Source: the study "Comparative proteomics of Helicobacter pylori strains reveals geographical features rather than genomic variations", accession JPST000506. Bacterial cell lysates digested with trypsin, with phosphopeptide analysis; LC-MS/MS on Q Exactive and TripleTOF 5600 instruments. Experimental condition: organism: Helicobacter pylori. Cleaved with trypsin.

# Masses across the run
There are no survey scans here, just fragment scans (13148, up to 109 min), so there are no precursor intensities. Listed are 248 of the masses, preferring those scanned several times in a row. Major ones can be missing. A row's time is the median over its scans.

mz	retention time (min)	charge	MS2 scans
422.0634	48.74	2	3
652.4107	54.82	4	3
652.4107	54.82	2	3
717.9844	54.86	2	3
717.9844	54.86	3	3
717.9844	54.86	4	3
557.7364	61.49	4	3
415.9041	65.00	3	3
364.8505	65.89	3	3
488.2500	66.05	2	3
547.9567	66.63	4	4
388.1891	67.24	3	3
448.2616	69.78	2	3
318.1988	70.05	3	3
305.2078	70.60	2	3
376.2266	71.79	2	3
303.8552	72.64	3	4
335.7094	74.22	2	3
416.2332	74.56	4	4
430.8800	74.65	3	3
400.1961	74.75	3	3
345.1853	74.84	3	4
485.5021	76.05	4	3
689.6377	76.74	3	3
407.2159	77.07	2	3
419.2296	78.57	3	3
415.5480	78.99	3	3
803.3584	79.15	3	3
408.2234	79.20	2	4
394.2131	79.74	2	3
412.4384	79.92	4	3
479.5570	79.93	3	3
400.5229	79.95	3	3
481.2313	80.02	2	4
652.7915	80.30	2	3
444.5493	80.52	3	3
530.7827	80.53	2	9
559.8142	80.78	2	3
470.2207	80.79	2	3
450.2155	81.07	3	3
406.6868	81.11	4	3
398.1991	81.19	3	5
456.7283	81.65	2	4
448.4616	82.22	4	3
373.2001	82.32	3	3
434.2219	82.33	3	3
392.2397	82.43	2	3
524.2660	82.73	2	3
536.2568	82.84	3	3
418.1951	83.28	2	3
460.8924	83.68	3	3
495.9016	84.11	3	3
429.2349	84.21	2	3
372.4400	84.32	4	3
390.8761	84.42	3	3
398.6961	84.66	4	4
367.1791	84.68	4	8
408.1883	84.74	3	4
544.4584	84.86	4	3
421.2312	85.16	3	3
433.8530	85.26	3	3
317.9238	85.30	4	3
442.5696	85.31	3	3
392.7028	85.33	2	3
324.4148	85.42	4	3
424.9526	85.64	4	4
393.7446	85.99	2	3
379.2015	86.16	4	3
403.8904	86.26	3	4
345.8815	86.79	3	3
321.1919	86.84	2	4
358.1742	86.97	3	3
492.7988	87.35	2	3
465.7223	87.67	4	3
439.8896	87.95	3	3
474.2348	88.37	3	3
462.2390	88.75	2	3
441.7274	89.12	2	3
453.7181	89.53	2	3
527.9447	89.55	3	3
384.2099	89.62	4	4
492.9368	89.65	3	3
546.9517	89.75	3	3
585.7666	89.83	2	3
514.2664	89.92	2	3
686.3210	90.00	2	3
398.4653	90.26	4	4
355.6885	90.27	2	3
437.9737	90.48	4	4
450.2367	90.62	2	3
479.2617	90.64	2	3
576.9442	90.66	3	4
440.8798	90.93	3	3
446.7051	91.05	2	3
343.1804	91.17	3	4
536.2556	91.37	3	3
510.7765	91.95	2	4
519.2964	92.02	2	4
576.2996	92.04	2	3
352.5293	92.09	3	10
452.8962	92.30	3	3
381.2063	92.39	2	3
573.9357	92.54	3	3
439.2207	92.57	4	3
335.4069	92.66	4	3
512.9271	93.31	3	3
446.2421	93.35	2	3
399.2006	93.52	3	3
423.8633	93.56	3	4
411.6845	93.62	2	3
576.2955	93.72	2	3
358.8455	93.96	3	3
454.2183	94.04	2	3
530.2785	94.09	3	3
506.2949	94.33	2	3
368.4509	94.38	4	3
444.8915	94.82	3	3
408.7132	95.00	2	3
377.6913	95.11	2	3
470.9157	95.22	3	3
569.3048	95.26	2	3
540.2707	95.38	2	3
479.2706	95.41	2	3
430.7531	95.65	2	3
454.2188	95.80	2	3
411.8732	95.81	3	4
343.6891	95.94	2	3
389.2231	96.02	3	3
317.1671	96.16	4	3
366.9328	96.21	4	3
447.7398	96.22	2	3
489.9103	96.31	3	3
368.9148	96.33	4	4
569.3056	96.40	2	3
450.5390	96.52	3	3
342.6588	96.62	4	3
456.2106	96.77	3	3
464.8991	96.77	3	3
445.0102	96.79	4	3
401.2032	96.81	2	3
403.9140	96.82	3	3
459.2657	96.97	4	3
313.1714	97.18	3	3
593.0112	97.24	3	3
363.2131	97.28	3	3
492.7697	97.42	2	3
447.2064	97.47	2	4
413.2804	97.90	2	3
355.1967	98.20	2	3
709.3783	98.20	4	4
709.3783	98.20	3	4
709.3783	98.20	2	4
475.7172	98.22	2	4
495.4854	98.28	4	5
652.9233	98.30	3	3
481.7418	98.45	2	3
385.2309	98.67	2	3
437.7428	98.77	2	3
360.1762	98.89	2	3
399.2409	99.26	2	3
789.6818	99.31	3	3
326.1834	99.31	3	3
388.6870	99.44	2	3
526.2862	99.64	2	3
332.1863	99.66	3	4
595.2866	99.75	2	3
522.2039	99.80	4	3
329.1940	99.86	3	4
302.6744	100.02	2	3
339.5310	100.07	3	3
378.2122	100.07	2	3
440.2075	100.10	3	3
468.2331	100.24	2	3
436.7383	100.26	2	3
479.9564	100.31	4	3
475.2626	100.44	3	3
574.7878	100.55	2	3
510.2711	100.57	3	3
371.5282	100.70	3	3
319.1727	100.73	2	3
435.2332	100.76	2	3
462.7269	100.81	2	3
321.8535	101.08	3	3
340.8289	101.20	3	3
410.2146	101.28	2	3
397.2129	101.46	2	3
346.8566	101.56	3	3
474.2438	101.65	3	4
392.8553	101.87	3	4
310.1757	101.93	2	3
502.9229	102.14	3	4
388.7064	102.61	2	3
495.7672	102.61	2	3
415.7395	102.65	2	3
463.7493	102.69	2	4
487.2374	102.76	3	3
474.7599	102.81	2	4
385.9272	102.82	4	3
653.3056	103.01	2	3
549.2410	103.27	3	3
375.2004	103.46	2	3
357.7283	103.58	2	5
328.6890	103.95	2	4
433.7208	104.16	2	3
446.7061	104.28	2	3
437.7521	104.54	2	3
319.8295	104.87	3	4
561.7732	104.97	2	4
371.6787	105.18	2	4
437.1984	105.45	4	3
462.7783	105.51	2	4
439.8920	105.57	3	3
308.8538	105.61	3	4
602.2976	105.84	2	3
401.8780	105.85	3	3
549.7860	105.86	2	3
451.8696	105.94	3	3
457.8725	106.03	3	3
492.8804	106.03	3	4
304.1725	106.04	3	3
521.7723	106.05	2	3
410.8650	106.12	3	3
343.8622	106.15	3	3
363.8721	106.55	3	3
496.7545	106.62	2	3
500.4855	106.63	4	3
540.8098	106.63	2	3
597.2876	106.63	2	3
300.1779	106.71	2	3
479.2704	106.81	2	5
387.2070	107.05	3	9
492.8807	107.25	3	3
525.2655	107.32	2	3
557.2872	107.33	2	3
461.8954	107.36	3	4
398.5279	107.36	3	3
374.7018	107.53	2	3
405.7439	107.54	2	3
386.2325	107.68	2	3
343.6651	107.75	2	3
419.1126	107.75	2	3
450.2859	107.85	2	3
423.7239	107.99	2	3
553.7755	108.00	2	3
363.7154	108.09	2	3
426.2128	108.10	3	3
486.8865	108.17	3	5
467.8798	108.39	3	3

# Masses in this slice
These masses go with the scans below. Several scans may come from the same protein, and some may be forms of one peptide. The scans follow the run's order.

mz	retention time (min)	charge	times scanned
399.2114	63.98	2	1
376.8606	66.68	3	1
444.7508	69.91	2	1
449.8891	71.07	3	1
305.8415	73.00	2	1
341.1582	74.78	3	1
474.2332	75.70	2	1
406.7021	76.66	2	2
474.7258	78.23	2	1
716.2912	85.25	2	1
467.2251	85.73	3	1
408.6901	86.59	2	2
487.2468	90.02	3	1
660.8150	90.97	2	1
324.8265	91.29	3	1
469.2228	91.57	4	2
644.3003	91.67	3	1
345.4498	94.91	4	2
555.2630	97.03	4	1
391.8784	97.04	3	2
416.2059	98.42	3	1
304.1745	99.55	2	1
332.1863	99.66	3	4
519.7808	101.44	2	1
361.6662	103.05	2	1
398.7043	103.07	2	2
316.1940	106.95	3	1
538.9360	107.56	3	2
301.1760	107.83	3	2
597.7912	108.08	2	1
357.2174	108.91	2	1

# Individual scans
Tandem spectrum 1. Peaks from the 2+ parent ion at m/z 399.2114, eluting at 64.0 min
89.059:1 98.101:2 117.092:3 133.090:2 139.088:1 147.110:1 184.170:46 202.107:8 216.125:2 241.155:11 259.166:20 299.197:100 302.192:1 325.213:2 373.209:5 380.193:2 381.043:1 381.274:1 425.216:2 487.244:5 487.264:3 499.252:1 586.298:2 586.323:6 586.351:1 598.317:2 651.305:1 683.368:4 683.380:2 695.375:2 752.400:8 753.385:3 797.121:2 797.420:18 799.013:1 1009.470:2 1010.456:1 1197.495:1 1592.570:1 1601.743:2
Assignments:
| m/z | ion |
|---|---|
| 147.11 | y1+ +K |
| 373.21 | y3+ +PE |
| 487.24 | y4+ +N |
| 586.32 | y5+ +V |
| 683.37 | y6+ +P |
| 425.22 | b4+ |
| 651.31 | b6+ +PE |
Best match: [Carbamidomethyl]-GPVNPEK
Confidence in the match: 40%
Runners-up: another sequence or form (confidence 60%)
Protein: Small ribosomal subunit protein bS1 (rpsA, P56008), if the peptide is right

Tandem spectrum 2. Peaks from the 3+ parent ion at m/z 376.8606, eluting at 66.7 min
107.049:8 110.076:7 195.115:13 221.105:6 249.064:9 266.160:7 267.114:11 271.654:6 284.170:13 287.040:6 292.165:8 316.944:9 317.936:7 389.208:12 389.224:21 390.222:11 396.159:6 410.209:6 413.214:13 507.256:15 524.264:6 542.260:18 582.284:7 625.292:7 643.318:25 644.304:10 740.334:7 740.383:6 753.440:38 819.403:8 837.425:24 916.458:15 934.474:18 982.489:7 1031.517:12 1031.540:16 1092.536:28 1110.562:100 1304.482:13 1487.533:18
Assignments:
| m/z | ion |
|---|---|
| 284.17 | y2+ +HK |
| 413.21 | y3+ +E |
| 542.26 | y4+ +E |
| 643.32 | y5+ +T |
| 837.43 | y7+ +PP |
| 934.47 | y8+ +P |
| 1031.52 | y9+ +P |
| 195.12 | b2+ +PP |
| 292.17 | b3+ +P |
| 389.22 | b4+ +P |
| 625.29 | y5-H2O+ |
| 819.40 | y7-H2O+ |
| 410.21 | y7-H2O++ |
| 916.46 | y8-H2O+ |
| 507.26 | y9-H2O++ |
Best match: PPPPPTEEHK
Confidence in the match: 99%
Runners-up: none
Protein: Protein phosphatase CheZ (cheZ, O24976)

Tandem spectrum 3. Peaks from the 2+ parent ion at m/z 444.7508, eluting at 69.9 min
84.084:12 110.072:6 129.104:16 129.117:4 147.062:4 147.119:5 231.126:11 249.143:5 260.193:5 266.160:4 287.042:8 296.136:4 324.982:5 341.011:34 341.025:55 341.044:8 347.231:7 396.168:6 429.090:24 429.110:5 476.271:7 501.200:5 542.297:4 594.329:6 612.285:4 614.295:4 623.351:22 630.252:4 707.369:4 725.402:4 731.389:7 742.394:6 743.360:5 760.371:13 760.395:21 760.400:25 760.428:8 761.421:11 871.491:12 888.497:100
Assignments:
| m/z | ion |
|---|---|
| 260.19 | y2+ +LK |
| 347.23 | y3+ +S |
| 476.27 | y4+ +E |
| 623.35 | y5+ +F |
| 760.40 | y6+ +H |
| 266.16 | b2+ +KH |
| 742.39 | b6+ |
| 129.10 | y1-H2O+ |
| 743.36 | y6-NH3+ |
| 612.29 | b5-NH3+ |
| 888.50 | precursor+ |
| 110.07 | immonium H |
Best match: KHFESLK
Confidence in the match: 99%
Runners-up: none
Protein: Zinc protease PqqE (pqqE, O25656)

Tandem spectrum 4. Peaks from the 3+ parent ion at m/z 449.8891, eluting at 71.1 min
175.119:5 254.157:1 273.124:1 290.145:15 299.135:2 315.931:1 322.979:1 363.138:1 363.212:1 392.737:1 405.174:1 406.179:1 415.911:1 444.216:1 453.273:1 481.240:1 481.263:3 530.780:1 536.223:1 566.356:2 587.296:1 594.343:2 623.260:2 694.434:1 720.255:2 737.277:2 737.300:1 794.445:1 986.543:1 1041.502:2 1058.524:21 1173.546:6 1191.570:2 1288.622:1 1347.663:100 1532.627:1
Assignments:
| m/z | ion |
|---|---|
| 175.12 | y1+ +R |
| 290.15 | y2+ +D |
| 405.17 | y3+ +D |
| 536.22 | y4+ +M |
| 737.28 | y6+ +NS |
| 1191.57 | y10+ |
| 363.21 | b6++ |
| 1058.52 | b9+ +SMD |
| 1173.55 | b10+ +D |
| 273.12 | y2-NH3+ |
| 720.26 | y6-NH3+ |
| 481.26 | b4-NH3+ |
| 594.34 | b5-NH3+ |
| 794.45 | b7-H2O+ |
| 1041.50 | b9-NH3+ |
| 444.22 | precursor-NH3+++ |
| 1347.66 | precursor+ |
Best match: RRGQINSMDDR
Confidence in the match: 99%
Runners-up: none
Protein: Elongation factor G (fusA, P56002)

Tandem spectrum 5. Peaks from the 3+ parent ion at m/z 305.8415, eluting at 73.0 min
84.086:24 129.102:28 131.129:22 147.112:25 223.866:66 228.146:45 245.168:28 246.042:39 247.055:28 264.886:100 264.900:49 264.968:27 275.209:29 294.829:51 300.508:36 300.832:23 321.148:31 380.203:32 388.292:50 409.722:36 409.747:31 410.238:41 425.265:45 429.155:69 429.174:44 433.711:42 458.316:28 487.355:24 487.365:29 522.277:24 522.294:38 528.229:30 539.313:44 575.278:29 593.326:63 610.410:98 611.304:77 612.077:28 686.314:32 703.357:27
Assignments:
| m/z | ion |
|---|---|
| 147.11 | y1+ +K |
| 275.21 | y2+ +K |
| 388.29 | y3+ +L |
| 487.36 | y4+ +V |
| 429.16 | b4+ |
| 528.23 | b5+ +V |
| 129.10 | y1-H2O+ |
Best match: PSDEVLKK
Confidence in the match: 55%
Runners-up: another sequence or form (confidence 45%)
Protein: Peptide methionine sulfoxide reductase MsrA/MsrB (msrAB, O25011), if the peptide is right

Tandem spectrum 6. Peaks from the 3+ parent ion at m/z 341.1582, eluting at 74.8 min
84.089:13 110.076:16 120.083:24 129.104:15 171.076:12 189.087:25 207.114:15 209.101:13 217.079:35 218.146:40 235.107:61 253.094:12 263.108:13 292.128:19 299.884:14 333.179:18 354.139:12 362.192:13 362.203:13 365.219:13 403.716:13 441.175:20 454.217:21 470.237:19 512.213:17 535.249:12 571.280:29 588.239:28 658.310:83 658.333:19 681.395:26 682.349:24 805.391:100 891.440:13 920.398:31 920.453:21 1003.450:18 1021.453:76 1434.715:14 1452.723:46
Assignments:
| m/z | ion |
|---|---|
| 218.15 | y2+ +AK |
| 333.18 | y3+ +D |
| 470.24 | y4+ +H |
| 571.28 | y5+ +T |
| 658.31 | y6+ +S |
| 805.39 | y7+ +F |
| 920.40 | y8+ +D |
| 217.08 | b2+ +TD |
| 189.09 | a2+ |
| 1021.45 | precursor+ |
| 354.14 | internal-THD |
| 120.08 | immonium F |
Best match: TDFSTHDAK
Confidence in the match: 99%
Runners-up: none
Protein: Outer membrane protein assembly factor BamA (bamA, O25369)

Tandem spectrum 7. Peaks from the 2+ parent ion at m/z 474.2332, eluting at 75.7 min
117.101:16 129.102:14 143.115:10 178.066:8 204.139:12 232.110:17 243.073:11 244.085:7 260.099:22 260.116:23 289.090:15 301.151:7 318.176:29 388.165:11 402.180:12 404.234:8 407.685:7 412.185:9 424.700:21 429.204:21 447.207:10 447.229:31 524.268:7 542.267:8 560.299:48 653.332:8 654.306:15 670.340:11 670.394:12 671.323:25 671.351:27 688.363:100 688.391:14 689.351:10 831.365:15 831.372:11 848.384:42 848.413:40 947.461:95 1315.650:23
Assignments:
| m/z | ion |
|---|---|
| 318.18 | y3+ +NGK |
| 447.23 | y4+ +E |
| 560.30 | y5+ +L |
| 688.36 | y6+ +Q |
| 848.38 | y7+ +C[Carbamidomethyl] |
| 424.70 | y7++ |
| 388.17 | b3+ +VC[Carbamidomethyl]Q |
| 129.10 | y1-H2O+ |
| 301.15 | y3-NH3+ |
| 429.20 | y4-H2O+ |
| 670.34 | y6-H2O+ |
| 671.32 | y6-NH3+ |
| 831.37 | y7-NH3+ |
| 232.11 | a2+ |
| 947.46 | precursor+ |
| 402.18 | internal-C[Carbamidomethyl]QL |
Best match: VC[Carbamidomethyl]QLENGK
Confidence in the match: 99%
Runners-up: none
Protein: Large ribosomal subunit protein uL3 (rplC, P56031)

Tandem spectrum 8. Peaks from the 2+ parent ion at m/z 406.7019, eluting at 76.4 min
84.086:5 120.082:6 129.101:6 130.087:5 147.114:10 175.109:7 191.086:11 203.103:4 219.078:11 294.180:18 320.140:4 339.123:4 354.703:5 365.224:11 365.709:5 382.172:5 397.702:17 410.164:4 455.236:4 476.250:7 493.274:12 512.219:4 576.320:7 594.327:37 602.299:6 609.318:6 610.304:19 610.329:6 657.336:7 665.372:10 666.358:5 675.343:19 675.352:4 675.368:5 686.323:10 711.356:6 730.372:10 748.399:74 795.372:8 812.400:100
Assignments:
| m/z | ion |
|---|---|
| 147.11 | y1+ +K |
| 294.18 | y2+ +F |
| 365.22 | y3+ +A |
| 493.27 | y4+ +Q |
| 594.33 | y5+ +T |
| 665.37 | y6+ +A |
| 219.08 | b2+ +M[Oxidation]A |
| 129.10 | y1-H2O+ |
| 130.09 | y1-NH3+ |
| 476.25 | y4-NH3+ |
| 576.32 | y5-H2O+ |
| 602.30 | b6-CH4SO+ |
| 191.09 | a2+ |
| 397.70 | precursor-H2O++ |
| 812.40 | precursor+ |
| 120.08 | immonium F |
Best match: M[Oxidation]ATQAFK
Confidence in the match: 99%
Runners-up: none
Protein: Beta-lactamase (HG562_00750, A0AAE7P5W5)

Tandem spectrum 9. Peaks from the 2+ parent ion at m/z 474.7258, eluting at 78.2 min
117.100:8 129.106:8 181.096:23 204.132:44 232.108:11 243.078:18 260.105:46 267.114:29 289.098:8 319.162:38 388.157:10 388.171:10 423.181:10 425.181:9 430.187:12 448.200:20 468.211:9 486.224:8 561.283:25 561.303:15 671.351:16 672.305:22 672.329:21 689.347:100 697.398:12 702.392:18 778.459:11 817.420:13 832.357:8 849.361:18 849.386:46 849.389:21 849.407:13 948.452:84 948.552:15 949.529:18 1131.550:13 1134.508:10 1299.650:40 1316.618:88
Relative to scan 7, this peptide measures about 0.99 Da heavier. Recurring here: that scan's b3+. Shifted by that mass: that scan's y3+ to 319.16, y5+ to 561.28, y6+ to 689.35, y7+ to 849.39.
Assignments:
| m/z | ion |
|---|---|
| 204.13 | y2+ +GK |
| 319.16 | y3+ +N[Deamidated] |
| 448.20 | y4+ +E |
| 561.28 | y5+ +L |
| 689.35 | y6+ +Q |
| 849.39 | y7+ +C[Carbamidomethyl] |
| 260.11 | b2+ +VC[Carbamidomethyl] |
| 388.17 | b3+ +Q |
| 430.19 | y4-H2O+ |
| 672.33 | y6-NH3+ |
| 832.36 | y7-NH3+ |
| 232.11 | a2+ |
| 289.10 | internal-C[Carbamidomethyl]Q |
Best match: VC[Carbamidomethyl]QLEN[Deamidated]GK
Confidence in the match: 99%
Runners-up: none
Protein: Large ribosomal subunit protein uL3 (rplC, P56031)

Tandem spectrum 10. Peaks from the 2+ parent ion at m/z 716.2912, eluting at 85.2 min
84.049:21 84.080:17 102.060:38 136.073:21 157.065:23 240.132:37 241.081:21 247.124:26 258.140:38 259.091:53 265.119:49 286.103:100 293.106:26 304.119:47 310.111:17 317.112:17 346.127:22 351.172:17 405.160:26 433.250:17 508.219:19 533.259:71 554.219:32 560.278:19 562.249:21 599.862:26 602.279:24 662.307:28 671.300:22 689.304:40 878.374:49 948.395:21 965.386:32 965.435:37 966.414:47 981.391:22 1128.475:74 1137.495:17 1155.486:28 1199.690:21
Assignments:
| m/z | ion |
|---|---|
| 405.16 | y3+ +QEE |
| 533.26 | y4+ +K |
| 662.31 | y5+ +E |
| 878.37 | y7+ +SE |
| 1128.48 | y9+ +YS |
| 304.12 | b3+ +SSE |
| 554.22 | b5+ +YS |
| 1155.49 | b10+ |
| 259.09 | y2-H2O+ |
| 948.40 | y8-NH3+ |
| 286.10 | b3-H2O+ |
| 1137.50 | b10-H2O+ |
| 346.13 | internal-SEE |
| 84.08 | immonium K-NH3 |
| 136.07 | immonium Y |
Best match: SSEYSSEEKQEE
Confidence in the match: 99%
Runners-up: none
Protein: Acyl-[acyl-carrier-protein]--UDP-N-acetylglucosamine O-acyltransferase (lpxA, Q9ZJL7)

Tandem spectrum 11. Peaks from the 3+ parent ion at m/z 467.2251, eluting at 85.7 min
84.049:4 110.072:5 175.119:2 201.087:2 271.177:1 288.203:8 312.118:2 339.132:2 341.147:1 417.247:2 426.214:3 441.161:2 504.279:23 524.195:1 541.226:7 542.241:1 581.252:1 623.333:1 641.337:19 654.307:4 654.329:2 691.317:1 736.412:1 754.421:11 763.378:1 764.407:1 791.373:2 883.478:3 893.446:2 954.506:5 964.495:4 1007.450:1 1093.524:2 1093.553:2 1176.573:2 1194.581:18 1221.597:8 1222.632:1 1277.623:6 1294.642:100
Assignments: no ion series assigned
Best match: no peptide assigned

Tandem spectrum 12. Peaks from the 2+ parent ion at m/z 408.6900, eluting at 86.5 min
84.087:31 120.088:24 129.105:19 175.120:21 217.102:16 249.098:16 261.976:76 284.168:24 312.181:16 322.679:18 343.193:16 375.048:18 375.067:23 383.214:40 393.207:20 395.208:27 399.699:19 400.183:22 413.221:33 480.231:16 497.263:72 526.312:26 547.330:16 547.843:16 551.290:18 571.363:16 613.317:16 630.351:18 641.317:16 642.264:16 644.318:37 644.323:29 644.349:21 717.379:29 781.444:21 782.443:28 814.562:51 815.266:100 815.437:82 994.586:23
Assignments:
| m/z | ion |
|---|---|
| 175.12 | y1+ +R |
| 312.18 | y2+ +H |
| 383.21 | y3+ +A |
| 497.26 | y4+ +N |
| 644.32 | y5+ +F |
| 642.26 | b6+ |
| 480.23 | y4-NH3+ |
| 400.18 | precursor-NH3++ |
Best match: GDFNAHR
Confidence in the match: 98%
Runners-up: none
Protein: Large ribosomal subunit protein bL17 (rplQ, P56042)

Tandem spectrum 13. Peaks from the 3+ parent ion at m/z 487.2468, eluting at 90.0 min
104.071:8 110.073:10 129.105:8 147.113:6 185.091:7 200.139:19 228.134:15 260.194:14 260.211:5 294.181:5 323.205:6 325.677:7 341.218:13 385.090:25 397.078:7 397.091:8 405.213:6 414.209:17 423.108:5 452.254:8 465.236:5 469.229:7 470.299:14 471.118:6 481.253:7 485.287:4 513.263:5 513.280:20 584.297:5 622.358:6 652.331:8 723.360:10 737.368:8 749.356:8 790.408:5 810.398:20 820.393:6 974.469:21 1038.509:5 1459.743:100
Assignments:
| m/z | ion |
|---|---|
| 147.11 | y1+ +K |
| 294.18 | y2+ +F |
| 652.33 | y5+ +TEQ |
| 723.36 | y6+ +A |
| 810.40 | y7+ +S |
| 414.21 | b3+ +[Carbamidomethyl]-RAE |
| 513.28 | b4+ +V |
| 325.68 | b5++ +H |
| 737.37 | b6+ +S |
| 1038.51 | b9+ +ATE |
| 405.21 | y3-NH3+ |
| 485.29 | a4+ |
| 110.07 | immonium H |
Best match: [Carbamidomethyl]-RAEVHSATEQFK
Confidence in the match: 65%
Runners-up: another sequence or form (confidence 35%)
Protein: NADH-quinone oxidoreductase subunit I (nuoI, Q9ZJV9), if the peptide is right

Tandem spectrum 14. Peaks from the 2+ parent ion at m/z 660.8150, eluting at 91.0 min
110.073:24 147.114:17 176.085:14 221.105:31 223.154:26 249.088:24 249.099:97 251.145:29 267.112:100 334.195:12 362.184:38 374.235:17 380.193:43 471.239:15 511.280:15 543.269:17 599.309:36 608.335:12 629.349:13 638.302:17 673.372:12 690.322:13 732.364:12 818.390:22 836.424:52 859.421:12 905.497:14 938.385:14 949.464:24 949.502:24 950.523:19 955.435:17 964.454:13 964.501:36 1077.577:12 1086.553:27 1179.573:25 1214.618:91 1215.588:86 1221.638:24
Assignments: no ion series assigned
Best match: no peptide assigned

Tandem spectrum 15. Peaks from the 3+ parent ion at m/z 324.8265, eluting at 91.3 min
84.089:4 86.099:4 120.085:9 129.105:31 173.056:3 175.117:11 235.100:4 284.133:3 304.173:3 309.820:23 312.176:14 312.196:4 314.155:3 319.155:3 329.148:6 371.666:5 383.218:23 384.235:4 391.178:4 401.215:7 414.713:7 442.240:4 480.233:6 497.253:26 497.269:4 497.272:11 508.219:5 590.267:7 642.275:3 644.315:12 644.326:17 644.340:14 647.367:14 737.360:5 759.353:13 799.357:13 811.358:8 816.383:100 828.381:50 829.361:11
Relative to scan 12, this peptide measures about 156.09 Da heavier. The peaks in common include scan 12's y1+, y2+, y3+, y4+ and y5+.
Assignments:
| m/z | ion |
|---|---|
| 175.12 | y1+ +R |
| 312.18 | y2+ +H |
| 383.22 | y3+ +A |
| 497.25 | y4+ +N |
| 644.33 | y5+ +F |
| 759.35 | y6+ +D |
| 816.38 | y7+ +G |
| 329.15 | b3+ +[Carbamidomethyl]-VGD |
| 590.27 | b5+ +FN |
| 480.23 | y4-NH3+ |
| 314.16 | y5-NH3++ |
| 371.67 | y6-NH3++ |
| 799.36 | y7-NH3+ |
| 129.11 | a1+ |
| 319.16 | precursor-NH3+++ |
| 173.06 | internal-GD |
Best match: [Carbamidomethyl]-VGDFNAHR
Confidence in the match: 75%
Runners-up: another sequence or form (confidence 25%)
Protein: Large ribosomal subunit protein bL17 (rplQ, P56042), if the peptide is right

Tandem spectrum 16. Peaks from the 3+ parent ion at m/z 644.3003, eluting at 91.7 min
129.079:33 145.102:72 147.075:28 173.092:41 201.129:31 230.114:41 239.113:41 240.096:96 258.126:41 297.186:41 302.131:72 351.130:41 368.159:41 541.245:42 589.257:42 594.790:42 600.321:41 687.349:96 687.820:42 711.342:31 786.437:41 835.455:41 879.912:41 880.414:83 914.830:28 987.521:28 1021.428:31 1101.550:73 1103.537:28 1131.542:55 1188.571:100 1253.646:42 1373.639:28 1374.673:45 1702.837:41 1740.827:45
Assignments:
| m/z | ion |
|---|---|
| 600.32 | y4+ |
| 687.35 | y5+ +S |
| 786.44 | y6+ +V |
| 1101.55 | y9+ +DAE |
| 1188.57 | y10+ +S |
| 594.79 | y10++ |
| 1373.64 | y12+ +NA |
| 879.91 | y15++ +EQQ |
| 173.09 | b2+ +TA |
| 302.13 | b3+ +E |
| 1740.83 | y15-H2O+ |
| 880.41 | y15++ isotope |
Best match: TAEQQNASDAEVSH[Carbamidomethyl]MKK
Confidence in the match: 40%
Runners-up: TAEQQNASDAEVSHMK[Carbamidomethyl]K (confidence 20%); TAEQQNASDAEVSHM[Carbamidomethyl]KK (confidence 10%); another sequence or form (confidence 30%)
Positional isomers that this scan does not fully resolve.
Protein: DUF465 domain-containing protein (AA973_05620, A0A024C2Q9), if the peptide is right

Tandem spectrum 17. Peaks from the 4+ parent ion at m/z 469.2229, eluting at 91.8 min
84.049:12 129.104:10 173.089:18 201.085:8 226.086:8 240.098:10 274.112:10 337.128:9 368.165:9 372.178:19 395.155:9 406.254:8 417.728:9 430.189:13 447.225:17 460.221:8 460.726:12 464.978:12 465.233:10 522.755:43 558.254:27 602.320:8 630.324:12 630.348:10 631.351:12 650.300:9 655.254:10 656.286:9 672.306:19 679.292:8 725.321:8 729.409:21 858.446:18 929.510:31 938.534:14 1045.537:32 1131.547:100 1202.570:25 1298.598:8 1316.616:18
Assignments:
| m/z | ion |
|---|---|
| 406.25 | y3+ +MKK |
| 630.35 | y5+ +SH |
| 729.41 | y6+ +V |
| 858.45 | y7+ +E |
| 522.76 | y9++ +DA |
| 1131.55 | y10+ +S |
| 1202.57 | y11+ +A |
| 1316.62 | y12+ +N |
| 173.09 | b2+ +TA |
| 430.19 | b4+ +EQ |
| 558.25 | b5+ +Q |
| 672.31 | b6+ +N |
| 129.10 | y1-H2O+ |
| 1298.60 | y12-H2O+ |
| 650.30 | y12-NH3++ |
| 725.32 | b7-H2O+ |
| 201.09 | internal-AE |
Best match: TAEQQNASDAEVSHMKK
Confidence in the match: 99%
Runners-up: none
Protein: DUF465 domain-containing protein (AA973_05620, A0A024C2Q9)

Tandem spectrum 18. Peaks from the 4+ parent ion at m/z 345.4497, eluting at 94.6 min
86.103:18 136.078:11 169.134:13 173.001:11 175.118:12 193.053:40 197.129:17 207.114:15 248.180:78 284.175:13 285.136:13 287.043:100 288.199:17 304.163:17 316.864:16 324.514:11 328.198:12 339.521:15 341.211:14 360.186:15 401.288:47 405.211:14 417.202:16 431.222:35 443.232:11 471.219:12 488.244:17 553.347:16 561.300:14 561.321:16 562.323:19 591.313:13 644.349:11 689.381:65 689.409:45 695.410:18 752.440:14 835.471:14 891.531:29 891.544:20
Assignments:
| m/z | ion |
|---|---|
| 284.18 | y2+ +HK |
| 553.35 | y5+ +GVI |
| 695.41 | y7+ +AA |
| 891.54 | y9+ +PV |
| 417.20 | b4+ |
| 488.24 | b5+ +A |
| 471.22 | b5-NH3+ |
| 405.21 | b9-NH3++ |
Best match: [Carbamidomethyl]-KGSSAPVAAGVIHK
Confidence in the match: 20%
Runners-up: K[Carbamidomethyl]GSSAPVAAGVIHK (confidence 5%); another sequence or form (confidence 75%)
Positional isomers that this scan does not fully resolve.
Protein: Ribosome-binding ATPase YchF (engD, A0A377IRA6), if the peptide is right

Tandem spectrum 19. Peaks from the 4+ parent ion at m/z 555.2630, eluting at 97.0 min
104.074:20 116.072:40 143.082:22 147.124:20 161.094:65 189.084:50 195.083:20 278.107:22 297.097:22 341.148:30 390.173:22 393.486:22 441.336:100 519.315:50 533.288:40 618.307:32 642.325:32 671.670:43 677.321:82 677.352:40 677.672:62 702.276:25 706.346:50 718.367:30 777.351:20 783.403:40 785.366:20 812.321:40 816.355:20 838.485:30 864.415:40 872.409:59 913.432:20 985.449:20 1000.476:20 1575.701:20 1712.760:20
Assignments:
| m/z | ion |
|---|---|
| 533.29 | y5+ |
| 785.37 | y7+ +DH |
| 872.41 | y8+ +S |
| 1000.48 | y9+ +Q |
| 718.37 | y12++ +KLH[Carbamidomethyl] |
| 864.42 | y14++ +YE |
| 677.32 | y17+++ +STN |
| 706.35 | y18+++ +S |
| 189.08 | b2+ +TS |
| 161.09 | a2+ |
Best match: TSSTNYEKLH[Carbamidomethyl]QSDHAESVK
Confidence in the match: 25%
Runners-up: TSSTNYEK[Carbamidomethyl]LHQSDHAESVK (confidence 10%); another sequence or form (confidence 65%)
Positional isomers that this scan does not fully resolve.
Protein: a variant or close relative of Peptide methionine sulfoxide reductase MsrA/MsrB (msrAB, O25011), if the peptide is right

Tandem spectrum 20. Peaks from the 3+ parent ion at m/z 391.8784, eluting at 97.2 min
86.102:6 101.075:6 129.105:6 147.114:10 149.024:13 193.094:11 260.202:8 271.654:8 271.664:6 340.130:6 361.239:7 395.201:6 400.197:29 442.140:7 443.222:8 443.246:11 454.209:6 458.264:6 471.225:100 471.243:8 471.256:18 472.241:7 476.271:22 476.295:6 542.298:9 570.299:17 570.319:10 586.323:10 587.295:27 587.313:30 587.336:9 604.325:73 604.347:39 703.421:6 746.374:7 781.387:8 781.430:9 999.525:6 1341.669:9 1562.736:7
Assignments:
| m/z | ion |
|---|---|
| 147.11 | y1+ +K |
| 361.24 | y3+ +TI |
| 476.27 | y4+ +D |
| 604.33 | y5+ +Q |
| 400.20 | b3+ +DRQ |
| 471.23 | b4+ +A |
| 570.30 | b5+ +V |
| 458.26 | y4-H2O+ |
| 586.32 | y5-H2O+ |
| 587.30 | y5-NH3+ |
| 443.25 | y8-NH3++ |
| 454.21 | b4-NH3+ |
| 587.31 | precursor++ |
Best match: DRQAVQDTIK
Confidence in the match: 99%
Runners-up: none
Protein: Methyl-accepting chemotaxis protein (F7209_00880, A0ABD6HHP7)

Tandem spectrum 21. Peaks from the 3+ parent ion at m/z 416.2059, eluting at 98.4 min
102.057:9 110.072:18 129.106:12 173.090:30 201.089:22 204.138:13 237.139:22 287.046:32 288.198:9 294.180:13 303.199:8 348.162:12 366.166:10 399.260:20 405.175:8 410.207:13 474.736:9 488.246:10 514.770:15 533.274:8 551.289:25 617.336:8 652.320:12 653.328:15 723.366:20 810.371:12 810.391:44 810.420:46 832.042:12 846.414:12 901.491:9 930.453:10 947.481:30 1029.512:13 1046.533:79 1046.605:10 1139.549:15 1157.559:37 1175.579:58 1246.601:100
Assignments:
| m/z | ion |
|---|---|
| 294.18 | y2+ +FK |
| 551.29 | y4+ +EQ |
| 652.32 | y5+ +T |
| 723.37 | y6+ +A |
| 810.39 | y7+ +S |
| 1046.53 | y9+ +VH |
| 1175.58 | y10+ +E |
| 201.09 | b2+ +AE |
| 533.27 | y4-H2O+ |
| 1029.51 | y9-NH3+ |
| 514.77 | y9-H2O++ |
| 1157.56 | y10-H2O+ |
| 173.09 | a2+ |
| 410.21 | precursor-H2O+++ |
| 405.18 | internal-EQF |
| 110.07 | immonium H |
Best match: AEVHSATEQFK
Confidence in the match: 99%
Runners-up: none
Protein: NADH-quinone oxidoreductase subunit I (nuoI, Q9ZJV9)

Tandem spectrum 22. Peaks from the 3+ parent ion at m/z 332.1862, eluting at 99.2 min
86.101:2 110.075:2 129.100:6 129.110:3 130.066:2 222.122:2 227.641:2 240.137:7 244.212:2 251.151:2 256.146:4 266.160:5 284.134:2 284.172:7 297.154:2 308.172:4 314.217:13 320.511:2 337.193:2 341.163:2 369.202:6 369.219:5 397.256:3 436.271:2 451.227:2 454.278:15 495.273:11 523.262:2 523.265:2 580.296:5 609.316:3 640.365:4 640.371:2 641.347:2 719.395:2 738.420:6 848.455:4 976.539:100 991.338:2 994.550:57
Assignments:
| m/z | ion |
|---|---|
| 284.17 | y2+ +HK |
| 397.26 | y3+ +I |
| 454.28 | y4+ +G |
| 227.64 | y4++ |
| 640.37 | y5+ +W |
| 369.20 | y6++ +P |
| 848.46 | b7+ |
| 266.16 | y2-H2O+ |
| 240.14 | b2-H2O+ |
| 337.19 | b3-H2O+ |
| 523.27 | b4-H2O+ |
| 580.30 | b5-H2O+ |
| 994.55 | precursor+ |
Best match: EKPWGIHK
Confidence in the match: 99%
Runners-up: none
Protein: Outer membrane beta-barrel protein HofC (BIZ48_07650, A0A1Q9JBT2)

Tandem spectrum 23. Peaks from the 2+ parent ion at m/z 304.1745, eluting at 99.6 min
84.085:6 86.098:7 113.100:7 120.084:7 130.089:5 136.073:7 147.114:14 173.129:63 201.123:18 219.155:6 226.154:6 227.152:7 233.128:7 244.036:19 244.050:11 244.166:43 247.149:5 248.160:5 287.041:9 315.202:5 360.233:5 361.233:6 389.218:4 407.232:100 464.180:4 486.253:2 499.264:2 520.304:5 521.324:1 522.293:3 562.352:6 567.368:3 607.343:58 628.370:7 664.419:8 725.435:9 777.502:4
Assignments: no ion series assigned
Best match: none found

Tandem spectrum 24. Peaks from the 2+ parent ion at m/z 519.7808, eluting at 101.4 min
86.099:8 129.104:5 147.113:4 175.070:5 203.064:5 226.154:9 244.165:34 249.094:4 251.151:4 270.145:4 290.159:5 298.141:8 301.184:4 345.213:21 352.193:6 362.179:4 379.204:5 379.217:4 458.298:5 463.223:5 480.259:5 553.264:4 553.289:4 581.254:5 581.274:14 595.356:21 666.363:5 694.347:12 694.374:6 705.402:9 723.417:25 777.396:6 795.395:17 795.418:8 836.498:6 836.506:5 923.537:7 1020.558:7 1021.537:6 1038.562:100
Assignments:
| m/z | ion |
|---|---|
| 147.11 | y1+ +K |
| 244.17 | y2+ +P |
| 345.21 | y3+ +T |
| 458.30 | y4+ +I |
| 595.36 | y5+ +H |
| 723.42 | y6+ +Q |
| 836.50 | y7+ +I |
| 923.54 | y8+ +S |
| 203.06 | b2+ +DS |
| 581.27 | b5+ +IQH |
| 694.35 | b6+ +I |
| 795.40 | b7+ +T |
| 129.10 | y1-H2O+ |
| 226.15 | y2-H2O+ |
| 705.40 | y6-H2O+ |
| 298.14 | b3-H2O+ |
| 777.40 | b7-H2O+ |
| 175.07 | a2+ |
| 1038.56 | precursor+ |
| 251.15 | internal-HI |
| 480.26 | internal-QHIT |
| 86.10 | immonium L/I |
Best match: DSIQHITPK
Confidence in the match: 99%
Runners-up: none
Protein: Putative type I restriction-modification system specificity subunit S (hsdS4/5, D2KHW1)

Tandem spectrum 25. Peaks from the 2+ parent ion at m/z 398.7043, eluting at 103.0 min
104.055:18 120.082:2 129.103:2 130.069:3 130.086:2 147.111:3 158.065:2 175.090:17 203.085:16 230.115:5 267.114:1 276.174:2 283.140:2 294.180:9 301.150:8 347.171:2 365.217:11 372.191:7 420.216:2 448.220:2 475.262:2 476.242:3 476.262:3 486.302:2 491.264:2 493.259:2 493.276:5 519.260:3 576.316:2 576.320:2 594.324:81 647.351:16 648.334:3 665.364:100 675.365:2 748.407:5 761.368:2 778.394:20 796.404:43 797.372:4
Compared with scan 8, the neutral mass is about 16.00 Da lighter. Shared peaks include scan 8's y1+, y2+, y3+, y4+, y5+ and y6+. Shifted by that mass: scan 8's b2+ to 203.09.
Assignments:
| m/z | ion |
|---|---|
| 147.11 | y1+ +K |
| 294.18 | y2+ +F |
| 365.22 | y3+ +A |
| 493.28 | y4+ +Q |
| 594.32 | y5+ +T |
| 665.36 | y6+ +A |
| 203.09 | b2+ +MA |
| 129.10 | y1-H2O+ |
| 130.09 | y1-NH3+ |
| 475.26 | y4-H2O+ |
| 576.32 | y5-H2O+ |
| 647.35 | y6-H2O+ |
| 648.33 | y6-NH3+ |
| 175.09 | a2+ |
| 796.40 | precursor+ |
| 230.12 | internal-TQ |
| 283.14 | internal-ATQ-H2O |
| 301.15 | internal-ATQ |
| 347.17 | internal-QAF |
| 448.22 | internal-TQAF |
| 120.08 | immonium F |
Best match: MATQAFK
Confidence in the match: 99%
Runners-up: none
Protein: Beta-lactamase (HG562_00750, A0AAE7P5W5)

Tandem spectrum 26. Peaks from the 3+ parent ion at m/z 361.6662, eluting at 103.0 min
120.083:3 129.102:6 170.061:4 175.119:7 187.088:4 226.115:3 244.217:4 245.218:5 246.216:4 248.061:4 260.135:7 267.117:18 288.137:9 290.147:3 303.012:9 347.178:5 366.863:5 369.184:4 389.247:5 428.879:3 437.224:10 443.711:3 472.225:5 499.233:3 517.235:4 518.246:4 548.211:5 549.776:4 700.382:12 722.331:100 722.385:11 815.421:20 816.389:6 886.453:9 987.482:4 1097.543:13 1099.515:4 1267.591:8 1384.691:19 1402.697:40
Assignments: no ion series assigned
Best match: not identified

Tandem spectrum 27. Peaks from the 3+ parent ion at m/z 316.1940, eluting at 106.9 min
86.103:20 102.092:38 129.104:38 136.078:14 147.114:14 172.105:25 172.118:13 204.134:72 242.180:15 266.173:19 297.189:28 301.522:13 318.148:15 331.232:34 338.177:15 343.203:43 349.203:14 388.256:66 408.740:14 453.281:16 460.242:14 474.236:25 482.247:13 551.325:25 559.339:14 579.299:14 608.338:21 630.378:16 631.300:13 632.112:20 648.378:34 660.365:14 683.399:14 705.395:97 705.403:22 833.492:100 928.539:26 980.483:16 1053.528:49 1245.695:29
Assignments:
| m/z | ion |
|---|---|
| 147.11 | y1+ +K |
| 331.23 | y3+ +AI |
| 551.33 | y5+ +GY |
| 648.38 | y6+ +P |
| 453.28 | b4+ |
| 129.10 | y1-H2O+ |
| 136.08 | immonium Y |
Best match: [Carbamidomethyl]-LKPGYAIK
Confidence in the match: 50%
Runners-up: LK[Carbamidomethyl]PGYAIK (confidence 10%); another sequence or form (confidence 40%)
Positional isomers that this scan does not fully resolve.
Protein: Small ribosomal subunit protein bS1 (rpsA, P56008), if the peptide is right

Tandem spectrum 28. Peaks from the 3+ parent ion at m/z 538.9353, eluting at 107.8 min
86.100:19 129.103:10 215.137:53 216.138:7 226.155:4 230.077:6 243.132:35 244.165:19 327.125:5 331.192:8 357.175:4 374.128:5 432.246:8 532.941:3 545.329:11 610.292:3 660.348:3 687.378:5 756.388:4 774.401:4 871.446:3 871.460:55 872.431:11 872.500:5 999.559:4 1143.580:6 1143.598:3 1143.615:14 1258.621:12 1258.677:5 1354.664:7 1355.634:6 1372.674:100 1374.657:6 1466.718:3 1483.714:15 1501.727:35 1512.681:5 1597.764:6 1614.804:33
Assignments:
| m/z | ion |
|---|---|
| 244.17 | y2+ +PK |
| 331.19 | y3+ +S |
| 432.25 | y4+ +T |
| 545.33 | y5+ +L |
| 660.35 | y6+ +D |
| 774.40 | y7+ +N |
| 871.45 | y8+ +P |
| 999.56 | y9+ +K |
| 1143.60 | y11+ +GS |
| 1258.62 | y12+ +D |
| 1372.67 | y13+ +N |
| 1501.73 | y14+ +E |
| 243.13 | b2+ +LE |
| 357.18 | b3+ +N |
| 129.10 | y1-H2O+ |
| 226.16 | y2-H2O+ |
| 756.39 | y7-H2O+ |
| 1354.66 | y13-H2O+ |
| 1355.63 | y13-NH3+ |
| 1483.71 | y14-H2O+ |
| 215.14 | a2+ |
| 532.94 | precursor-H2O+++ |
| 1614.80 | precursor+ |
| 230.08 | internal-ND |
| 374.13 | internal-NDGS |
Best match: LENDGSKPNDLTSPK
Confidence in the match: 99%
Runners-up: none
Protein: Outer membrane protein assembly factor BamA (bamA, O25369)

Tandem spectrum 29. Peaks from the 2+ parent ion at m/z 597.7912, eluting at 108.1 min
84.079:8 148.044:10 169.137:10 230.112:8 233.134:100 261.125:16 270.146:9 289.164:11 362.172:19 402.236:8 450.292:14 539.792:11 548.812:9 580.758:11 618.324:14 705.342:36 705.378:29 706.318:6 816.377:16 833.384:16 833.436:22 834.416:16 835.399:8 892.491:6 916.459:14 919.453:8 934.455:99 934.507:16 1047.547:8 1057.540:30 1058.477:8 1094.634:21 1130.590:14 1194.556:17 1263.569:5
Assignments:
| m/z | ion |
|---|---|
| 289.16 | y2+ +NR |
| 618.32 | y5+ +SEL |
| 705.34 | y6+ +S |
| 934.46 | y8+ +TQ |
| 1047.55 | y9+ +I |
| 261.13 | b2+ +M[Oxidation]I |
| 362.17 | b3+ +T |
| 816.38 | y7-NH3+ |
| 916.46 | y8-H2O+ |
| 233.13 | a2+ |
| 230.11 | internal-TQ |
Best match: M[Oxidation]ITQSSELNR
Confidence in the match: 99%
Runners-up: none
Protein: 3',5'-cyclic-nucleotide phosphodiesterase (CV728_05325, A0A518YFT3)

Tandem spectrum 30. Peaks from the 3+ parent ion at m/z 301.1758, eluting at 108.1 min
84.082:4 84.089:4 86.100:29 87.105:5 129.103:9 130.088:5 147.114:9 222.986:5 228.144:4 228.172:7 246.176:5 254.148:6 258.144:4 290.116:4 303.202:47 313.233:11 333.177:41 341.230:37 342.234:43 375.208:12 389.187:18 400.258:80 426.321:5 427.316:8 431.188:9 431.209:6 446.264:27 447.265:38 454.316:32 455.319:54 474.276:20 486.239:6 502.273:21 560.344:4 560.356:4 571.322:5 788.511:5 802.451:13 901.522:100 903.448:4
Assignments:
| m/z | ion |
|---|---|
| 147.11 | y1+ +K |
| 246.18 | y2+ +V |
| 303.20 | y3+ +G |
| 400.26 | y4+ +P |
| 389.19 | b4+ |
| 502.27 | b5+ +L |
| 129.10 | y1-H2O+ |
| 130.09 | y1-NH3+ |
| 228.17 | y2-H2O+ |
| 474.28 | a5+ |
| 901.52 | precursor+ |
| 258.14 | internal-VGT |
| 84.08 | immonium K-NH3 |
Best match: MVGTLPGVK
Confidence in the match: 99%
Runners-up: none
Protein: a variant or close relative of Outer membrane beta-barrel protein HofC (BIZ48_07650, A0A1Q9JBT2)

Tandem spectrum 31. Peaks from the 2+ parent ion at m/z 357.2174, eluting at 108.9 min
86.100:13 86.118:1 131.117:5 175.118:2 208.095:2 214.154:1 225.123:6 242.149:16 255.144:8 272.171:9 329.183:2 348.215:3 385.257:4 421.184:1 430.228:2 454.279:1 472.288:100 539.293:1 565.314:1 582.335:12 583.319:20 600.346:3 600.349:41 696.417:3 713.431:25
Assignments:
| m/z | ion |
|---|---|
| 348.22 | precursor-H2O++ |
| 713.43 | precursor+ |
Best match: [Carbamidomethyl]-KPGGGLK
Confidence in the match: 30%
Runners-up: another sequence or form (confidence 70%)
Protein: Inter-alpha-trypsin inhibitor heavy chain H4 (ITIH4, Q3T052, Bos taurus), a common contaminant, if the peptide is right

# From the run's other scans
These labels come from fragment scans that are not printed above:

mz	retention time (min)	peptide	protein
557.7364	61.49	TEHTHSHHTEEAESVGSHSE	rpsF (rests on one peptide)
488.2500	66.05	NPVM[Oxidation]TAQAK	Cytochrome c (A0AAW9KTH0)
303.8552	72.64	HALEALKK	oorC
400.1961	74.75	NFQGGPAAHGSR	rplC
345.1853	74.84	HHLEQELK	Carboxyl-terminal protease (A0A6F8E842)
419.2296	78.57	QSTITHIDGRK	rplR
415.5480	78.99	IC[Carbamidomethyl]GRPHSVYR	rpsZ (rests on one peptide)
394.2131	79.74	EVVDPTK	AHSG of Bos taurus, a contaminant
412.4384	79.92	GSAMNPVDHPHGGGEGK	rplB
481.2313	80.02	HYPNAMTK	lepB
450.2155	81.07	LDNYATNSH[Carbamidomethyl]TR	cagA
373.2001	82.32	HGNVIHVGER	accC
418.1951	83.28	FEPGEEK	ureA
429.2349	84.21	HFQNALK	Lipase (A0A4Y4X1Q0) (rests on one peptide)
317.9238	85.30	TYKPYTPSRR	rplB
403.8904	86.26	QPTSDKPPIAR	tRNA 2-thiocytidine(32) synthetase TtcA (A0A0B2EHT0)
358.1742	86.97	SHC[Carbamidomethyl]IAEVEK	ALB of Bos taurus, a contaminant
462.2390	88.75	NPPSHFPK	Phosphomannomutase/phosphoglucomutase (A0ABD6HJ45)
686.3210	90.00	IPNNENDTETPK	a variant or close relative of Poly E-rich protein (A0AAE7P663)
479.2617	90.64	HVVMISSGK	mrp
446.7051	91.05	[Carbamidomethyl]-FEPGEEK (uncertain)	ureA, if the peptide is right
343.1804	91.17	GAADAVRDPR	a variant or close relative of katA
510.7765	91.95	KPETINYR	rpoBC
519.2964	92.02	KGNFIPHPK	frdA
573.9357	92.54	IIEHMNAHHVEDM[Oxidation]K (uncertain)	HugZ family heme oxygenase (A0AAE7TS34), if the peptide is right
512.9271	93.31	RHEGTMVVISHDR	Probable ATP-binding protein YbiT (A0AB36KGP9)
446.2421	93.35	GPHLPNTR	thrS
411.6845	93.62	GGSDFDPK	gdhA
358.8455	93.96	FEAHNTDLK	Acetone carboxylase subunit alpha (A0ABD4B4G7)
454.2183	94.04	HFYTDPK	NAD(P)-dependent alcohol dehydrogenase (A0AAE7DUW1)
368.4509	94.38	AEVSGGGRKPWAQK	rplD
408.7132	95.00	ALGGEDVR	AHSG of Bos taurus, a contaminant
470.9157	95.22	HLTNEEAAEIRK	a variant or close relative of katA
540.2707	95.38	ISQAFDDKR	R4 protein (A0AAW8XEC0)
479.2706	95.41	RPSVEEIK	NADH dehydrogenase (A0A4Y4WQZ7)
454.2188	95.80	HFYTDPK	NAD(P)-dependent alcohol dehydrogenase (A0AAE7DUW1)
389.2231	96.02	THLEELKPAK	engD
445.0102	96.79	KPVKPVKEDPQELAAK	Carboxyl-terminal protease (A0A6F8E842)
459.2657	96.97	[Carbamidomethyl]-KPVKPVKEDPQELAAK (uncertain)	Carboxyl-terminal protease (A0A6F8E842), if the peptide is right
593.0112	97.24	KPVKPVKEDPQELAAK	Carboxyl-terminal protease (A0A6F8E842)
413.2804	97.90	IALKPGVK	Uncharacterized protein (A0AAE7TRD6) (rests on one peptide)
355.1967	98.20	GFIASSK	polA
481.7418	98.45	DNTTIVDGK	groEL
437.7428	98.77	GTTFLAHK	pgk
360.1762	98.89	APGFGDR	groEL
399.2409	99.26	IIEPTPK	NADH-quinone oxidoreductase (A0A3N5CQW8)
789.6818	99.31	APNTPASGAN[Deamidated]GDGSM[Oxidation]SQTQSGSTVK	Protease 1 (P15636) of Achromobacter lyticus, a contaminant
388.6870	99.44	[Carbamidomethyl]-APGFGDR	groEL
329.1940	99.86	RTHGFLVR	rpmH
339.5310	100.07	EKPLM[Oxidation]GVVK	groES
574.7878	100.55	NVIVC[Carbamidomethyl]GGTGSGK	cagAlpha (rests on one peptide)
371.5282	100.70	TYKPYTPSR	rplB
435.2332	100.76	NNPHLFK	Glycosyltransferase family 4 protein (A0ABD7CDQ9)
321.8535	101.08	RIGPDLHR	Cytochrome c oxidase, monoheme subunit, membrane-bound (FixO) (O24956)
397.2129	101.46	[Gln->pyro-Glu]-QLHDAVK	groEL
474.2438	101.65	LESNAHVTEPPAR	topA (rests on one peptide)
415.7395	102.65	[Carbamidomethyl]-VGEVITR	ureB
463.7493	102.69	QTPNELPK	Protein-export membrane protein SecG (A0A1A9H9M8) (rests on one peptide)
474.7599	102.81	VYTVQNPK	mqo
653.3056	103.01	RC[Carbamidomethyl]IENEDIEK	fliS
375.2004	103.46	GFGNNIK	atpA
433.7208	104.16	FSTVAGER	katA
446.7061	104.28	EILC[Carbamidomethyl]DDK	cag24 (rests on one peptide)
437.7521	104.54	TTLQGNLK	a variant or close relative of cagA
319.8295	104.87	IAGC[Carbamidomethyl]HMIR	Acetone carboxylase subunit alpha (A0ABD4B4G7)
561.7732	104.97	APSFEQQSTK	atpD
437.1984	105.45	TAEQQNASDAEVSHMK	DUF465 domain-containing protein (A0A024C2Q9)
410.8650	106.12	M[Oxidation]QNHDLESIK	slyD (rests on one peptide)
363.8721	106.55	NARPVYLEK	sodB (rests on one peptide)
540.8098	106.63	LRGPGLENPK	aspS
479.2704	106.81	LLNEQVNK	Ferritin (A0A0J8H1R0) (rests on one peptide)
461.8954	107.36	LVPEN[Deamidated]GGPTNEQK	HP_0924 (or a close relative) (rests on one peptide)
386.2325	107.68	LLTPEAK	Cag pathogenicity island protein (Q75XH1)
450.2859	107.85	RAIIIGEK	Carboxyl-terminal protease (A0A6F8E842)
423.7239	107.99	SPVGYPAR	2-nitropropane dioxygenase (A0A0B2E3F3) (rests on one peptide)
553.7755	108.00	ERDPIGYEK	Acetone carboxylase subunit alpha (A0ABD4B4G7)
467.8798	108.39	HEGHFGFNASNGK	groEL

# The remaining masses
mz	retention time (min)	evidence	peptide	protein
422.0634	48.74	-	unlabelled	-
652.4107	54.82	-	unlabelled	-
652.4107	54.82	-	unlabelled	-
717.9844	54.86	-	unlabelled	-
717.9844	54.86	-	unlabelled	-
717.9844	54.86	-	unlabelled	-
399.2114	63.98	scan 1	[Carbamidomethyl]-GPVNPEK (only a guess)	rpsA, if the peptide is right
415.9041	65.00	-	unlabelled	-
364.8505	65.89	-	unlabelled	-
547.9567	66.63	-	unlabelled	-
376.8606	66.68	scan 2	PPPPPTEEHK	cheZ
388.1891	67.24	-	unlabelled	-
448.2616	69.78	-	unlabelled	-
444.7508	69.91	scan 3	KHFESLK	pqqE
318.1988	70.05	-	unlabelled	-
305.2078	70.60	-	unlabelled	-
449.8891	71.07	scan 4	RRGQINSMDDR	fusA
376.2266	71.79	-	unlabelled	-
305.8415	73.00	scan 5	PSDEVLKK (uncertain)	msrAB, if the peptide is right
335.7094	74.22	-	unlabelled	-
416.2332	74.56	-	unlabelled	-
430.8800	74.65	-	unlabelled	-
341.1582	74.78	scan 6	TDFSTHDAK	bamA
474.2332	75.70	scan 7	VC[Carbamidomethyl]QLENGK	rplC
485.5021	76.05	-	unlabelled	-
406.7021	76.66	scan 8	M[Oxidation]ATQAFK	Beta-lactamase (A0AAE7P5W5)
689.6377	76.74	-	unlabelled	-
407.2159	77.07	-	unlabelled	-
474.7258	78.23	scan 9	VC[Carbamidomethyl]QLEN[Deamidated]GK	rplC
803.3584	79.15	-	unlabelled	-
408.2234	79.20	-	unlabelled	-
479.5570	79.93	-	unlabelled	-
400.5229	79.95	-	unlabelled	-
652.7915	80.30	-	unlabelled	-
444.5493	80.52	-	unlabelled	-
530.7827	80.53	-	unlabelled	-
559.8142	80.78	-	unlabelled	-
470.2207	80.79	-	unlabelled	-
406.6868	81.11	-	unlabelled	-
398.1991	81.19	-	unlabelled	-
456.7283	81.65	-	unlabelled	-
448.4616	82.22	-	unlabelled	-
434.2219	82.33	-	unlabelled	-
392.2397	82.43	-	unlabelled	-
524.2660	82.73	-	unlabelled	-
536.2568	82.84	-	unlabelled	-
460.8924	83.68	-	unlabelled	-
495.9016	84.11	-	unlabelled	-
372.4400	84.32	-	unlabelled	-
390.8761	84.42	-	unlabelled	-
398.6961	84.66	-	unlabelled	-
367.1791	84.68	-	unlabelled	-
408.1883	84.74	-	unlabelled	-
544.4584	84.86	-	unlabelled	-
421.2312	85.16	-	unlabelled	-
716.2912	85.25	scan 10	SSEYSSEEKQEE	lpxA
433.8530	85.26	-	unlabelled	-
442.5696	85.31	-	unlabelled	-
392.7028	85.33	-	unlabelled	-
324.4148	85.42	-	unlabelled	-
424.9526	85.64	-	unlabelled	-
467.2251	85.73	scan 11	unlabelled	-
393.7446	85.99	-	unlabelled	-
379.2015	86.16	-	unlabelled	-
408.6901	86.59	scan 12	GDFNAHR	rplQ
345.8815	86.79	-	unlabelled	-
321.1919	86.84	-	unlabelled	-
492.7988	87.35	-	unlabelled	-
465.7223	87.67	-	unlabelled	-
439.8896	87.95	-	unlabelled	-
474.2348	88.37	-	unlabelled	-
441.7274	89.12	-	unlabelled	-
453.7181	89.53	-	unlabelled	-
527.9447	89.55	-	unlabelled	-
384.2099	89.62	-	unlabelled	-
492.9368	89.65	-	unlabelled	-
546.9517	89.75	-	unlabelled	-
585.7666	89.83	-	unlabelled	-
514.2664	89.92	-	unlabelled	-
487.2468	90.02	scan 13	[Carbamidomethyl]-RAEVHSATEQFK (uncertain)	nuoI, if the peptide is right
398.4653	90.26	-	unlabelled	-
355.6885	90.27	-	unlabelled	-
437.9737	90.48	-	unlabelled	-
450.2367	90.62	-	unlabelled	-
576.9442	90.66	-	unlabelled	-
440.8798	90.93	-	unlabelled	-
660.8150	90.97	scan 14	unlabelled	-
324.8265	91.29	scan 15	[Carbamidomethyl]-VGDFNAHR (uncertain)	rplQ, if the peptide is right
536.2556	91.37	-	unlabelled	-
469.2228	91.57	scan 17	TAEQQNASDAEVSHMKK	DUF465 domain-containing protein (A0A024C2Q9)
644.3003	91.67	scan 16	TAEQQNASDAEVSH[Carbamidomethyl]MKK (only a guess)	DUF465 domain-containing protein (A0A024C2Q9), if the peptide is right
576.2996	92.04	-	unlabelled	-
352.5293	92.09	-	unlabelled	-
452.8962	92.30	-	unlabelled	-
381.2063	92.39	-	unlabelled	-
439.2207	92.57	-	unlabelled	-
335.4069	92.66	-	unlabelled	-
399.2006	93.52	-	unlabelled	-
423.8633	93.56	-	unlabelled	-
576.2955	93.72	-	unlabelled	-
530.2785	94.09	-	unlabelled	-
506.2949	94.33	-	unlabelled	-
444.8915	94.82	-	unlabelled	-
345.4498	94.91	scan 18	[Carbamidomethyl]-KGSSAPVAAGVIHK (only a guess)	engD, if the peptide is right
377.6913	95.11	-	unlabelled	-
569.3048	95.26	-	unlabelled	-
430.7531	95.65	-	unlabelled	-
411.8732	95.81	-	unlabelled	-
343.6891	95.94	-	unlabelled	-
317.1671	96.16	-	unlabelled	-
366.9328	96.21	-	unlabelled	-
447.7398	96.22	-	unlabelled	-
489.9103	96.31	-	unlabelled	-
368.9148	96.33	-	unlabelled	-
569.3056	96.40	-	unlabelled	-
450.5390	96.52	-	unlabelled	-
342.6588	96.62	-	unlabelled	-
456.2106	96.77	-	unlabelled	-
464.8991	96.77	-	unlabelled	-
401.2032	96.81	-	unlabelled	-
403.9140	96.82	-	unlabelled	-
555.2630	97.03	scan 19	TSSTNYEKLH[Carbamidomethyl]QSDHAESVK (only a guess)	a variant or close relative of msrAB, if the peptide is right
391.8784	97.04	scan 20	DRQAVQDTIK	Methyl-accepting chemotaxis protein (A0ABD6HHP7)
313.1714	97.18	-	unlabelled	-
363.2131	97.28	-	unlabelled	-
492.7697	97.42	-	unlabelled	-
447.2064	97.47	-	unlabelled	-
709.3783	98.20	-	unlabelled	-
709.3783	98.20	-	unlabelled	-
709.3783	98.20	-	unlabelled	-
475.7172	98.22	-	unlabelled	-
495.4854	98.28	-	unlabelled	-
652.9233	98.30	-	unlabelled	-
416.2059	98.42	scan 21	AEVHSATEQFK	nuoI
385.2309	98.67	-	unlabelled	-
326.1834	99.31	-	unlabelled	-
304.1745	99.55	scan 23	unlabelled	-
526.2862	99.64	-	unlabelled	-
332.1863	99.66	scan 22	EKPWGIHK	Outer membrane beta-barrel protein HofC (A0A1Q9JBT2)
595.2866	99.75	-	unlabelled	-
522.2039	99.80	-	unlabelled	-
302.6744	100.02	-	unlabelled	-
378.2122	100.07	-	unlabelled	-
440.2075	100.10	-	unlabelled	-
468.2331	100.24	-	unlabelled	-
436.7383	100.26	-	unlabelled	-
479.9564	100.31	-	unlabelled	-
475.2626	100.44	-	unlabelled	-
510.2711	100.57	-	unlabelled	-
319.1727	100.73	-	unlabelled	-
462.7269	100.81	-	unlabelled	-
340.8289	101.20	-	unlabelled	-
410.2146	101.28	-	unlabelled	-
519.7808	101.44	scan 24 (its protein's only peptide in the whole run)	DSIQHITPK	hsdS4/5 (rests on one peptide)
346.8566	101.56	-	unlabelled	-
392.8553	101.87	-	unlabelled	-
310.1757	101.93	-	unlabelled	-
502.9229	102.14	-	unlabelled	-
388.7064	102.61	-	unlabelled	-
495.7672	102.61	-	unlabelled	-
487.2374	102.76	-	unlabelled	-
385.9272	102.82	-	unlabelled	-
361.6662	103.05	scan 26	unlabelled	-
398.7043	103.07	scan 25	MATQAFK	Beta-lactamase (A0AAE7P5W5)
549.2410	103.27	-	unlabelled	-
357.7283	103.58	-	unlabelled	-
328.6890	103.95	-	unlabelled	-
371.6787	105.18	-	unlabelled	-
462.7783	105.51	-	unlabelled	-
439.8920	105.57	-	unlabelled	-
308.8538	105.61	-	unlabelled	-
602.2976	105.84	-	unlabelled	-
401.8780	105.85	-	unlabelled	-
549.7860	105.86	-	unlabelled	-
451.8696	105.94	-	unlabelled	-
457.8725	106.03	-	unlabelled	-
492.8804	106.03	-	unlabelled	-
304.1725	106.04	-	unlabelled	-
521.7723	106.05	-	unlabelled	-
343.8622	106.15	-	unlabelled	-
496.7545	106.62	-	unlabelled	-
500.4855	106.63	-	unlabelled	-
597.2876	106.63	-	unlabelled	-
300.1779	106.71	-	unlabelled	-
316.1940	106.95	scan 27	[Carbamidomethyl]-LKPGYAIK (uncertain)	rpsA, if the peptide is right
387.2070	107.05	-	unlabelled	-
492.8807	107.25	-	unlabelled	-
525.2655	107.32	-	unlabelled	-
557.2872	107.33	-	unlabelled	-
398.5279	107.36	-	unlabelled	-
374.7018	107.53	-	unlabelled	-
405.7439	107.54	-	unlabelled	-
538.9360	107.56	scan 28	LENDGSKPNDLTSPK	bamA
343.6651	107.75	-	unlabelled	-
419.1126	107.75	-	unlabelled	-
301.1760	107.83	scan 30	MVGTLPGVK	a variant or close relative of Outer membrane beta-barrel protein HofC (A0A1Q9JBT2)
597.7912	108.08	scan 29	M[Oxidation]ITQSSELNR	3',5'-cyclic-nucleotide phosphodiesterase (A0A518YFT3)
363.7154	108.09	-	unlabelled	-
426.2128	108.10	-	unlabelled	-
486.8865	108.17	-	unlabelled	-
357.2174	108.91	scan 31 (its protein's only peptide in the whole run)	[Carbamidomethyl]-KPGGGLK (only a guess)	ITIH4 of Bos taurus, a contaminant, if the peptide is right (rests on one peptide)

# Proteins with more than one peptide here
- Scans 6 and 28: 2 peptides of Outer membrane protein assembly factor BamA (bamA, O25369). These scans cover residues 21-35 and 293-301 of its 916 residues.
- Scans 22 and 30: 2 peptides of Outer membrane beta-barrel protein HofC (BIZ48_07650, A0A1Q9JBT2) or of its close relatives.